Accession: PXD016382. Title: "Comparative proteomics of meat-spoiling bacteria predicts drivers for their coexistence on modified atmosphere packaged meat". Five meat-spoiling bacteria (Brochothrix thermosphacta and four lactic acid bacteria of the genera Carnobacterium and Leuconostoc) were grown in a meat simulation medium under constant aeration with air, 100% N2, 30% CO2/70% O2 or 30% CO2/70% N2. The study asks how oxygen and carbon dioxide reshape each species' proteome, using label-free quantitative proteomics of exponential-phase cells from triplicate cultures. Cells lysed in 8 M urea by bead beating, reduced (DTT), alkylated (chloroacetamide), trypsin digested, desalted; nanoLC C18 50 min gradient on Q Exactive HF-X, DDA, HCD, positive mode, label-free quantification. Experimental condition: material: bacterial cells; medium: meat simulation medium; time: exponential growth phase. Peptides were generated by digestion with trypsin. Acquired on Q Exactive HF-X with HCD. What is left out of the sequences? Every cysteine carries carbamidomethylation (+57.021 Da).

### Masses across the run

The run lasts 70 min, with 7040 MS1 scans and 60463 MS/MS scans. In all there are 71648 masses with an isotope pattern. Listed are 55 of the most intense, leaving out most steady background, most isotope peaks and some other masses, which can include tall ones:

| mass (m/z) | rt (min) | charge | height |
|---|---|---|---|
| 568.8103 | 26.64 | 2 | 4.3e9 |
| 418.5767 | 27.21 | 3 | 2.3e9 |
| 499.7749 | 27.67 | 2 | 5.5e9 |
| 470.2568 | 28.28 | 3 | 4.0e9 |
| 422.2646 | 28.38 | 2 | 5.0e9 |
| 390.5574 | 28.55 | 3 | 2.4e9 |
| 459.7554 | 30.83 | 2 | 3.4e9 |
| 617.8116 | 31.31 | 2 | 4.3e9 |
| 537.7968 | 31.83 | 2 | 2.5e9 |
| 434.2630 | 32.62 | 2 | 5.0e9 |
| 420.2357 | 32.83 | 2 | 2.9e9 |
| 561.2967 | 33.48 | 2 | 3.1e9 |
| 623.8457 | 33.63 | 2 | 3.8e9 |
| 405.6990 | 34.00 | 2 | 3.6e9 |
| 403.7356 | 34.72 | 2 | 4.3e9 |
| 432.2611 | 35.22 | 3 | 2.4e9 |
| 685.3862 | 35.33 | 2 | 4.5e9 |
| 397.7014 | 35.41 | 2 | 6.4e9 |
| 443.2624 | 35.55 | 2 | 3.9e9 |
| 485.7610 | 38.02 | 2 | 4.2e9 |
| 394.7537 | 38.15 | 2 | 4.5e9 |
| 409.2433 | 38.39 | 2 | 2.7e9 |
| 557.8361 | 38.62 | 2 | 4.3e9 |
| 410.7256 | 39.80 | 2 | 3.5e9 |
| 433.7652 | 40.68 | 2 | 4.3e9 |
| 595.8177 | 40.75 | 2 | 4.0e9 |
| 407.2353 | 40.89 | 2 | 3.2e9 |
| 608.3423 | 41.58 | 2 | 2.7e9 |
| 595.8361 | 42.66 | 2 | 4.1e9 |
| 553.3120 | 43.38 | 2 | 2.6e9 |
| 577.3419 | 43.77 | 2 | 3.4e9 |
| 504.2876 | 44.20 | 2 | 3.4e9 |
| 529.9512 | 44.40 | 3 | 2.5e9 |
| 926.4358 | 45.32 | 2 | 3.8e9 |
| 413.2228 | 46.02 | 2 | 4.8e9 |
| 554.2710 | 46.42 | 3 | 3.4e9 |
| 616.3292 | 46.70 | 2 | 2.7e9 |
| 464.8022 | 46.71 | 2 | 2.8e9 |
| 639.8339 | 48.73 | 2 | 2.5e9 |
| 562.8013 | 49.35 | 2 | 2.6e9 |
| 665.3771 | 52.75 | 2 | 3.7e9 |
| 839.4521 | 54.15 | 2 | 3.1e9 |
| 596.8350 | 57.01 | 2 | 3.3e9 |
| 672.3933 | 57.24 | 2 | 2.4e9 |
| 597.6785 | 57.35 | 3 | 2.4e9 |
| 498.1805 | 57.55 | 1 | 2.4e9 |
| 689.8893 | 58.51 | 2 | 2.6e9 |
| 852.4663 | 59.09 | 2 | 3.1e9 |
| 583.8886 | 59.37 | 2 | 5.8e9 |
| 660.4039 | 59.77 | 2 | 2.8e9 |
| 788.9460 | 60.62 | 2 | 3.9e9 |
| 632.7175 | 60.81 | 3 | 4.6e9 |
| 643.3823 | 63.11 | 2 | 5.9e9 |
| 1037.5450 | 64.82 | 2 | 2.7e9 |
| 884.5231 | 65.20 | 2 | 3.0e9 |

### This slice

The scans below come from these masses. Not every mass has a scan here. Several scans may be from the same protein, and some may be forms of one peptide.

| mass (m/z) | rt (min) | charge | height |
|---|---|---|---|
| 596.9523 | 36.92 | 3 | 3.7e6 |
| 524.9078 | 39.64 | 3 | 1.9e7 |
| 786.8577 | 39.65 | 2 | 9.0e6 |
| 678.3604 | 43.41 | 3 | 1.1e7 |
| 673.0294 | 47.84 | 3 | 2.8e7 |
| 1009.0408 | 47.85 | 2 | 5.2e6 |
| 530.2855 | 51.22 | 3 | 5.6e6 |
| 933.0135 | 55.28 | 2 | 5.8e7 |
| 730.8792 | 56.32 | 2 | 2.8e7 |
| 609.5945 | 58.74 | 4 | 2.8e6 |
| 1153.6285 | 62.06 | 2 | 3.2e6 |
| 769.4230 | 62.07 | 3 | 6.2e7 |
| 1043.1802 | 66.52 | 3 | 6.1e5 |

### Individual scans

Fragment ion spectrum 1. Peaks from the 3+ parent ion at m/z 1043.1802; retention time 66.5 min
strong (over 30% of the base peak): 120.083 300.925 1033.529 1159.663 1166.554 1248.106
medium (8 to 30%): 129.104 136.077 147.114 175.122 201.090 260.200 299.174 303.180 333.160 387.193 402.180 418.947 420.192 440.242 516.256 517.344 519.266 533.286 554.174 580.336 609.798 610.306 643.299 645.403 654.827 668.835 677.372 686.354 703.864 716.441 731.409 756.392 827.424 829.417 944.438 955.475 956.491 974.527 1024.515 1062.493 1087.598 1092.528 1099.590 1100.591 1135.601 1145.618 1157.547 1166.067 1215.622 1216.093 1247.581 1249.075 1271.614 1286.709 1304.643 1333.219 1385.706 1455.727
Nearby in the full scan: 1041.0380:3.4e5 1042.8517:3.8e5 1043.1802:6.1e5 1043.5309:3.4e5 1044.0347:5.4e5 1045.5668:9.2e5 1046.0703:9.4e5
What each peak is: {"175.122": "y1 +R", "303.180": "y2 +Q", "440.242": "y3 +H", "829.417": "y6 +EM(ox)I", "944.438": "y7 +D", "1271.614": "y10 +DLV", "1455.727": "y12 +AL", "1166.554": "y20++", "1248.106": "y21++ +Y", "1304.643": "y22++ +L", "519.266": "b5", "1157.547": "y20-H2O++", "1216.093": "y21-CH4SO++", "120.083": "imm F", "136.077": "imm Y"}
Ranked matches:
1) VSFNALYFAN(deam)GDEELALDLVDEM(ox)IHQR selected as M+1, strong

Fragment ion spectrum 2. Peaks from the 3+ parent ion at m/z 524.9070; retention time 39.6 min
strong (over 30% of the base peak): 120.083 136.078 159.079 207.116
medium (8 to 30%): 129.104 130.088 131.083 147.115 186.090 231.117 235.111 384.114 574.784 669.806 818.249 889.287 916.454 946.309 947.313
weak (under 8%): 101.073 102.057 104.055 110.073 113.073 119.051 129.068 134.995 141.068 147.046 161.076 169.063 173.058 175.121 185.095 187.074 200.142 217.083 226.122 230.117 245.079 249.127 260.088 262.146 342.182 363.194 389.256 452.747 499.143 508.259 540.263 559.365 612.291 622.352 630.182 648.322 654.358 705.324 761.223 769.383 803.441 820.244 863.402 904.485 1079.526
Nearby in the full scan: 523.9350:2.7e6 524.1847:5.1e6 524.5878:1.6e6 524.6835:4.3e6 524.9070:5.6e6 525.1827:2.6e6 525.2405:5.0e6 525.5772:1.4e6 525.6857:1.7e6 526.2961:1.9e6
What each peak is: {"147.115": "y1 +K", "262.146": "y2 +D", "363.194": "y3 +T", "654.358": "y5 +KY", "769.383": "y6 +D", "916.454": "y7 +F", "1079.526": "y8 +Y", "540.263": "y8++", "612.291": "y10++ +GS", "669.806": "y11++ +D", "705.324": "y12++ +A", "235.111": "b2 +YA", "129.104": "y1-H2O", "130.088": "y1-NH3", "207.116": "a2", "159.079": "internal AD-CO", "173.058": "internal DG", "187.074": "internal AD", "217.083": "internal TD", "120.083": "imm F", "136.078": "imm Y"}
Ranked matches:
1) YADGSYFDKYTDK, very strong

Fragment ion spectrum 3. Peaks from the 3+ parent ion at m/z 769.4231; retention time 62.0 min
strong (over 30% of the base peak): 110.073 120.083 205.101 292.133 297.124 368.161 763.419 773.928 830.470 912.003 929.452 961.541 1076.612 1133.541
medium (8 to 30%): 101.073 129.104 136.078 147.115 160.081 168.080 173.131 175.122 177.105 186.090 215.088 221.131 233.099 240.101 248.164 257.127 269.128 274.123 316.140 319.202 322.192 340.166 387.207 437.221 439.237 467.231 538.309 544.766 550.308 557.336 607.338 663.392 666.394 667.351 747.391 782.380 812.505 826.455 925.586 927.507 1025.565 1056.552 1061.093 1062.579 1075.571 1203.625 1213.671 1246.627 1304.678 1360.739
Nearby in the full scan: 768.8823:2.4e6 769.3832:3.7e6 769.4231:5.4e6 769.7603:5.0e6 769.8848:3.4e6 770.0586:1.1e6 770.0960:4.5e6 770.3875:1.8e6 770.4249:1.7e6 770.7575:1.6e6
What each peak is: {"147.115": "y1 +K", "248.164": "y2 +T", "319.202": "y3 +A", "666.394": "y6 +SFL", "1076.612": "y10", "1213.671": "y11 +H", "607.338": "y11++", "1360.739": "y12 +F", "773.928": "y14++ +SV", "830.470": "y15++ +L", "912.003": "y16++ +Y", "961.541": "y17++ +V", "1025.565": "y19++ +GA", "1061.093": "y20++ +A", "186.090": "b2 +QG", "257.127": "b3 +A", "129.104": "y1-H2O", "168.080": "b2-H2O", "240.101": "b3-NH3", "297.124": "b4-NH3", "368.161": "b5-NH3", "467.231": "b6-NH3", "1075.571": "b11-H2O", "101.073": "a1", "763.419": "precursor-H2O+++", "110.073": "imm H", "120.083": "imm F", "136.078": "imm Y"}
Ranked matches:
1) QGAGAVYLSVFHPDVVSFLATK, very strong
Likely co-fragmented peptide: MTTFETYLIDFR (2+, m/z 768.88): y1 175.122, b2 233.099, y2 322.192, y3 437.221, y4 550.308, y5 663.392, y6 826.455, y7 927.507, y8 1056.552, y9 1203.625, y10 1304.678

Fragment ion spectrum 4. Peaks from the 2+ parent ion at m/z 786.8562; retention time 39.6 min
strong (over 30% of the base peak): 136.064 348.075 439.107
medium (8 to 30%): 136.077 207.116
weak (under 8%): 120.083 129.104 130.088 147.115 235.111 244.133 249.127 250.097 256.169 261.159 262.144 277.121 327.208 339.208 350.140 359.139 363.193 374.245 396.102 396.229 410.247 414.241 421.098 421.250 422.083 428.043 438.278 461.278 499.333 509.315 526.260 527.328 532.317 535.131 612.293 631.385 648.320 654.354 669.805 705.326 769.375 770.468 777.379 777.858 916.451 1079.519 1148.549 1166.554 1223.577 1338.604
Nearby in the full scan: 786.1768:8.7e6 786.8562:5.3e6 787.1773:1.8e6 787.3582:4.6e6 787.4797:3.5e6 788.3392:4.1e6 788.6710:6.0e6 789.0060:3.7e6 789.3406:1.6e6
The same neutral mass as scan 2, at another charge and at about the same time. The peaks in common include scan 2's y2, y3, y5, y7, y8, y10++, y11++ and y12++.
What each peak is: {"147.115": "y1 +K", "262.144": "y2 +D", "363.193": "y3 +T", "526.260": "y4 +Y", "654.354": "y5 +K", "916.451": "y7 +FD", "1079.519": "y8 +Y", "1166.554": "y9 +S", "1223.577": "y10 +G", "612.293": "y10++", "1338.604": "y11 +D", "669.805": "y11++", "705.326": "y12++ +A", "235.111": "b2 +YA", "350.140": "b3 +D", "129.104": "y1-H2O", "130.088": "y1-NH3", "244.133": "y2-H2O", "1148.549": "y9-H2O", "207.116": "a2", "777.858": "precursor-H2O++", "120.083": "imm F", "136.077": "imm Y"}
Ranked matches:
1) YADGSYFDKYTDK, very strong

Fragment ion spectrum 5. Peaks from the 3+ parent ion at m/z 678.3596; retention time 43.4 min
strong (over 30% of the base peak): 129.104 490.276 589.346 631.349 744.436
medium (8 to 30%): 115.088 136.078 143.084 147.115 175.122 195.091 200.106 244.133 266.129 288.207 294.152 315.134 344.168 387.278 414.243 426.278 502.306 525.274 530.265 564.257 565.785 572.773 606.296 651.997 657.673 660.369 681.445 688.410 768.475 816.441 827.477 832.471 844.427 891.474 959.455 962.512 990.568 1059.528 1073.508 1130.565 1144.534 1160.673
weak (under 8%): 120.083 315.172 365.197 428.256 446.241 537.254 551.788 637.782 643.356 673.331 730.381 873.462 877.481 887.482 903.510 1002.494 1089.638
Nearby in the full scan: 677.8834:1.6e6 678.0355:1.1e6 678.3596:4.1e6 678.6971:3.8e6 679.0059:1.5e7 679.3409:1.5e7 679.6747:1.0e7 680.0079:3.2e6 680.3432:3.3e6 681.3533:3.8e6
What each peak is: {"147.115": "y1 +K", "294.152": "y2 +M(ox)", "490.276": "y4 +PV", "589.346": "y5 +V", "688.410": "y6 +V", "832.471": "y8 +SG", "903.510": "y9 +A", "143.084": "b2 +AA", "200.106": "b3 +G", "315.134": "b4 +D", "525.274": "b6 +PI", "873.462": "b9 +KGY", "1002.494": "b10 +E", "1059.528": "b11 +G", "530.265": "b11++", "1130.565": "b12 +A", "565.785": "b12++", "673.331": "b15++ +ASG", "129.104": "y1-H2O", "426.278": "y4-CH4SO", "768.475": "y8-CH4SO", "115.088": "a2", "244.133": "internal SGV", "344.168": "internal PVM(ox)", "136.078": "imm Y"}
Ranked matches:
1) AAGDPIKGYEGAASGVVPVM(ox)K, very strong
Likely co-fragmented peptide: KADLNTSNDNAM(ox)LEDVIR (3+, m/z 679.01): y1 175.122, y2 288.207, b3 315.172, y3 387.278, b4 428.256, y4 502.306, y5 631.349, b7 730.381, y6 744.436, b8 844.427, y7 891.474, b9 959.455, y8 962.512, b10 1073.508, b11 1144.534

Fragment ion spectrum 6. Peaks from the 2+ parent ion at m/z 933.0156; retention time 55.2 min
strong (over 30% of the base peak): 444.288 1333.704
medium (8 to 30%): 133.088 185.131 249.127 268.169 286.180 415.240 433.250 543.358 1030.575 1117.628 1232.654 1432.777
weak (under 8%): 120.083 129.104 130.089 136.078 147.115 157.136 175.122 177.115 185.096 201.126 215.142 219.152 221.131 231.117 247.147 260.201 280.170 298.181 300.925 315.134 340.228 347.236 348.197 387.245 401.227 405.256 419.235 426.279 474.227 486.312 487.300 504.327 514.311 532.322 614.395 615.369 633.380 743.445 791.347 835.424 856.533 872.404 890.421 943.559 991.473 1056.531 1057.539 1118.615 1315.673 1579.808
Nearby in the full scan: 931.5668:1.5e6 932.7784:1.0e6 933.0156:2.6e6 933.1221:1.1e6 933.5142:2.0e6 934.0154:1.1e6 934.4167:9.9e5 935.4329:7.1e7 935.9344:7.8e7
What each peak is: {"147.115": "y1 +K", "260.201": "y2 +I", "347.236": "y3 +S", "444.288": "y4 +P", "543.358": "y5 +V", "614.395": "y6 +A", "743.445": "y7 +E", "856.533": "y8 +I", "943.559": "y9 +S", "1117.628": "y11 +SS", "1232.654": "y12 +D", "1333.704": "y13 +T", "1432.777": "y14 +V", "185.131": "b2 +AL", "286.180": "b3 +T", "433.250": "b4 +F", "532.322": "b5 +V", "835.424": "b8 +TDS", "129.104": "y1-H2O", "130.089": "y1-NH3", "426.279": "y4-H2O", "268.169": "b3-H2O", "415.240": "b4-H2O", "514.311": "b5-H2O", "157.136": "a2", "405.256": "a4", "504.327": "a5", "185.096": "internal PS", "201.126": "internal VT", "215.142": "internal LT", "219.152": "internal FV-CO", "221.131": "internal TF-CO", "231.117": "internal TF-H2O", "247.147": "internal FV", "249.127": "internal TF", "280.170": "internal PSI-H2O", "298.181": "internal PSI", "348.197": "internal TFV", "120.083": "imm F"}
Ranked matches:
1) ALTFVTDSSSIEAVPSIK, very strong

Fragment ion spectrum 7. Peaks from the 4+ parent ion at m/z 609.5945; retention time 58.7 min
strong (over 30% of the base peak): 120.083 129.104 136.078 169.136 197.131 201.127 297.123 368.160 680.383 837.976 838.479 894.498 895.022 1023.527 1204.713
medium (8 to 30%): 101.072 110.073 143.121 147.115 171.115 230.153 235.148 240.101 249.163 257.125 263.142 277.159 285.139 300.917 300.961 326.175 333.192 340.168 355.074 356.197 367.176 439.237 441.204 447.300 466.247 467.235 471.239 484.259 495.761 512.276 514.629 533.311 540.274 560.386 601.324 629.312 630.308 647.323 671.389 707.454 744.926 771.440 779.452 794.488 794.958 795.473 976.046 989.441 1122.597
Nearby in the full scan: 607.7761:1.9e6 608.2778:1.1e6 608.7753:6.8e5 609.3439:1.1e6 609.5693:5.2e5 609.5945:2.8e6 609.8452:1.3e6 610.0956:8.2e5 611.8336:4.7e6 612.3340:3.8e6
What each peak is: {"147.115": "y1 +K", "447.300": "y4 +ATK", "560.386": "y5 +L", "707.454": "y6 +F", "794.488": "y7 +S", "1204.713": "y11", "671.389": "y12++ +H", "744.926": "y13++ +F", "837.976": "y15++ +SV", "976.046": "y17++ +YL", "257.125": "b3 +QGA", "484.259": "b6 +GAV", "647.323": "b7 +Y", "129.104": "y1-H2O", "240.101": "b3-NH3", "297.123": "b4-NH3", "367.176": "b5-H2O", "368.160": "b5-NH3", "466.247": "b6-H2O", "467.235": "b6-NH3", "629.312": "b7-H2O", "101.072": "a1", "143.121": "internal AV-CO", "171.115": "internal AV", "201.127": "internal LS", "230.153": "internal TK", "235.148": "internal VY-CO", "249.163": "internal YL-CO", "263.142": "internal VY", "277.159": "internal YL", "285.139": "internal FH", "471.239": "internal SVFH", "110.073": "imm H", "120.083": "imm F", "136.078": "imm Y", "838.479": "y15++ isotope"}
Ranked matches:
1) QGAGAVYLSVFHPDVVSFLATKK selected as M+1, very strong

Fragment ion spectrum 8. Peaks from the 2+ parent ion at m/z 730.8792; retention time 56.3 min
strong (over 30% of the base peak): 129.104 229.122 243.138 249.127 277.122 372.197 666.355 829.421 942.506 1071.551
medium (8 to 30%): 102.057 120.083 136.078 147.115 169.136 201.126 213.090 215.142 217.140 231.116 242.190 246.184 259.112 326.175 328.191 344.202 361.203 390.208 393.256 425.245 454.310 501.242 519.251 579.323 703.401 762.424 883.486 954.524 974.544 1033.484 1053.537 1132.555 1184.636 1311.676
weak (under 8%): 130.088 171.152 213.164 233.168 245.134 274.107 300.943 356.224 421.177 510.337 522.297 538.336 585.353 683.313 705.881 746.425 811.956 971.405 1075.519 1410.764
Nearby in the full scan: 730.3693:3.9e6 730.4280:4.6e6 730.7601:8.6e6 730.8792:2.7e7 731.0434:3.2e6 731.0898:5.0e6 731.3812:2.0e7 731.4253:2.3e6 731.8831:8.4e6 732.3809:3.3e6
What each peak is: {"147.115": "y1 +K", "246.184": "y2 +V", "393.256": "y3 +F", "522.297": "y4 +E", "579.323": "y5 +G", "666.355": "y6 +S", "829.421": "y7 +Y", "942.506": "y8 +L", "1071.551": "y9 +E", "1184.636": "y10 +I", "277.122": "b2 +EF", "390.208": "b3 +I", "519.251": "b4 +E", "129.104": "y1-H2O", "130.088": "y1-NH3", "1053.537": "y9-H2O", "259.112": "b2-H2O", "372.197": "b3-H2O", "501.242": "b4-H2O", "102.057": "a1", "249.127": "a2", "215.142": "internal IE-CO", "243.138": "internal IE", "274.107": "internal SGE", "356.224": "internal IEL", "421.177": "internal SGEF", "120.083": "imm F", "136.078": "imm Y"}
Ranked matches:
1) EFIELYSGEFVK, very strong
Likely co-fragmented peptide: DIVVSMDDMPPLK (2+, m/z 730.37): b2 229.122, b3 328.191, y4 454.310, y5 585.353, y9 1033.484, y10 1132.555

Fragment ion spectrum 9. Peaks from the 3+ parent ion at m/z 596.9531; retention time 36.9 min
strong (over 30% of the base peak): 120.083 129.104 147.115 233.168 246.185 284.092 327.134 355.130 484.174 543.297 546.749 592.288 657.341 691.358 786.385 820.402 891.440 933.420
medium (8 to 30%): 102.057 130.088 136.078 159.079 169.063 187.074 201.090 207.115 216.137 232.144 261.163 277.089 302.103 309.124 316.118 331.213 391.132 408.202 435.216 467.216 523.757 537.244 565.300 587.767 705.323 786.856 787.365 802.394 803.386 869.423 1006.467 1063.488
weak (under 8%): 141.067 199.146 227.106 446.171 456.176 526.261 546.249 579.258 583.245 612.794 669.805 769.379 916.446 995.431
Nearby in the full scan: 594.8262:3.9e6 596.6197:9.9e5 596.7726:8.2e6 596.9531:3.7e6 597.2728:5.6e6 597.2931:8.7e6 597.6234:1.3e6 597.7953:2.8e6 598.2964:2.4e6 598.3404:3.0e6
What each peak is: {"147.115": "y1 +K", "526.261": "y4 +YTD", "769.379": "y6 +DK", "916.446": "y7 +F", "669.805": "y11++", "705.323": "y12++ +A", "786.856": "y13++ +Y", "216.137": "b2 +SK", "129.104": "y1-H2O", "130.088": "y1-NH3", "120.083": "imm F", "136.078": "imm Y"}
Ranked matches:
1) SKYADGSYFDKYTDK selected as M+1, strong

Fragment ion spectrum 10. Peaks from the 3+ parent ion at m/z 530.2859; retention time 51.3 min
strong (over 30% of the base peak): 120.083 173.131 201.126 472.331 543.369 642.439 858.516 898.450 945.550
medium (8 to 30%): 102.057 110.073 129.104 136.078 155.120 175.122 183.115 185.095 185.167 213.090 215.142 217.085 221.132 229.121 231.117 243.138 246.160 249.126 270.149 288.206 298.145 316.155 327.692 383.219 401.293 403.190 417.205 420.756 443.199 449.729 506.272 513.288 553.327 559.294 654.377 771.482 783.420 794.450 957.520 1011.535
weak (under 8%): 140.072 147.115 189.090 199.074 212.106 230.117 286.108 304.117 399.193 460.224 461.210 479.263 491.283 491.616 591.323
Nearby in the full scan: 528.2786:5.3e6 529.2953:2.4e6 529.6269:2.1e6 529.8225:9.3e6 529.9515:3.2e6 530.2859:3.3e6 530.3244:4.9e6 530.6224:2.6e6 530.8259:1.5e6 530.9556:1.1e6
What each peak is: {"175.122": "y1 +R", "246.160": "y2 +A", "383.219": "y3 +H", "553.327": "y5 +GI", "654.377": "y6 +T", "327.692": "y6++", "783.420": "y7 +E", "898.450": "y8 +D", "449.729": "y8++", "1011.535": "y9 +I", "506.272": "y9++", "230.117": "b2 +QT", "212.106": "b2-H2O", "213.090": "b2-NH3", "460.224": "b4-H2O", "461.210": "b4-NH3", "559.294": "b5-H2O", "102.057": "imm E", "110.073": "imm H", "120.083": "imm F"}
Ranked matches:
1) QTFTVIDETGIHAR selected as M+1, strong
Likely co-fragmented peptide: LSSEVAAILR (2+, m/z 529.82): b2 201.126, y2 288.206, y3 401.293, b4 417.205, y4 472.331, y5 543.369, y6 642.439, y7 771.482, y8 858.516, y9 945.550

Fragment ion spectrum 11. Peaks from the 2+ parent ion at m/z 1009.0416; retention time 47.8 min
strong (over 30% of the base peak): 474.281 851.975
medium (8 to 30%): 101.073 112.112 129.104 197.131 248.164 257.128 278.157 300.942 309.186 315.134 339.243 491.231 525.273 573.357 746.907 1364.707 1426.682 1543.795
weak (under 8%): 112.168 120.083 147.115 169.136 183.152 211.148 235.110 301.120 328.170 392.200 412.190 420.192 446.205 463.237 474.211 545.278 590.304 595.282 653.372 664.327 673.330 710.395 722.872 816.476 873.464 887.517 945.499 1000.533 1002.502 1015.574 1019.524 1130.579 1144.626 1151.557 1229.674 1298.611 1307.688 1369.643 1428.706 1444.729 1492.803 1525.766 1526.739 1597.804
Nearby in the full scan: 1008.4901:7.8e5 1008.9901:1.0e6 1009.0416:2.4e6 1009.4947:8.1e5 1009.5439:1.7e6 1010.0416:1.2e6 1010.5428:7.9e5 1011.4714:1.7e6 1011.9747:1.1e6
Against scan 5, this peptide measures about 15.99 Da lighter. Shared peaks include scan 5's b4, b6, b9, b10, b15++ and y1. Shifted by that mass: scan 5's y2 to 278.157, y4 to 474.281, y5 to 573.357, y8 to 816.476, y9 to 887.517.
What each peak is: {"147.115": "y1 +K", "278.157": "y2 +M", "474.281": "y4 +PV", "573.357": "y5 +V", "816.476": "y8 +SGV", "887.517": "y9 +A", "1015.574": "y11 +GA", "1144.626": "y12 +E", "1307.688": "y13 +Y", "1364.707": "y14 +G", "1492.803": "y15 +K", "746.907": "y15++", "851.975": "y17++ +PI", "315.134": "b4", "412.190": "b5 +P", "525.273": "b6 +I", "653.372": "b7 +K", "710.395": "b8 +G", "873.464": "b9 +Y", "1002.502": "b10 +E", "673.330": "b15++", "1444.729": "b16 +V", "722.872": "b16++", "1543.795": "b17 +V", "129.104": "y1-H2O", "664.327": "b15-H2O++", "1000.533": "precursor-NH3++", "169.136": "internal VP-CO", "183.152": "internal PI-CO", "197.131": "internal VP", "211.148": "internal PI", "339.243": "internal PIK"}
Ranked matches:
1) AAGDPIKGYEGAASGVVPVMK, very strong

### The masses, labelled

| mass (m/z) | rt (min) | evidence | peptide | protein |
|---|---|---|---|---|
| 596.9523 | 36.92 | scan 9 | SKYADGSYFDKYTDK selected as M+1 | Ribonucleoside-diphosphate reductase (A0A1D2L5W9) |
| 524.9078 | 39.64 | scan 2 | YADGSYFDKYTDK | Ribonucleoside-diphosphate reductase (A0A1D2L5W9) |
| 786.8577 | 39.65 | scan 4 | YADGSYFDKYTDK | Ribonucleoside-diphosphate reductase (A0A1D2L5W9) |
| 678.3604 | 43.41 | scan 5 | AAGDPIKGYEGAASGVVPVM(ox)K | Ribonucleoside-diphosphate reductase (A0A1D2L5W9) |
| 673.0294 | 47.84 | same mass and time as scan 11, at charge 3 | AAGDPIKGYEGAASGVVPVMK | Ribonucleoside-diphosphate reductase (A0A1D2L5W9) |
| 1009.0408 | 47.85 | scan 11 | AAGDPIKGYEGAASGVVPVMK | Ribonucleoside-diphosphate reductase (A0A1D2L5W9) |
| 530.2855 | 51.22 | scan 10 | QTFTVIDETGIHAR selected as M+1 | ptsH |
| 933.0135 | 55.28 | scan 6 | ALTFVTDSSSIEAVPSIK | Ribonucleoside-diphosphate reductase (A0A1D2L5W9) |
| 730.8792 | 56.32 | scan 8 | EFIELYSGEFVK | Ribonucleoside-diphosphate reductase (A0A1D2L5W9) |
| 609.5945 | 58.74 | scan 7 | QGAGAVYLSVFHPDVVSFLATKK selected as M+1 | Ribonucleoside-diphosphate reductase (A0A1D2L5W9) |
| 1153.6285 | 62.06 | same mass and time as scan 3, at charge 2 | QGAGAVYLSVFHPDVVSFLATK | Ribonucleoside-diphosphate reductase (A0A1D2L5W9) |
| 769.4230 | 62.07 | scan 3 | QGAGAVYLSVFHPDVVSFLATK | Ribonucleoside-diphosphate reductase (A0A1D2L5W9) |
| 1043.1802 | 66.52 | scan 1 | VSFNALYFAN(deam)GDEELALDLVDEM(ox)IHQR selected as M+1 | Ribonucleoside-diphosphate reductase (A0A1D2L5W9) |

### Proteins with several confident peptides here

- Scans 1, 2, 3, 4, 5, 6, 7, 8, 9 and 11: 8 peptides of Ribonucleoside-diphosphate reductase (CNY62_10775, A0A1D2L5W9). These scans cover residues 76-87, 131-157, 217-237, 253-275, 442-459 and 527-541 of its 726 residues.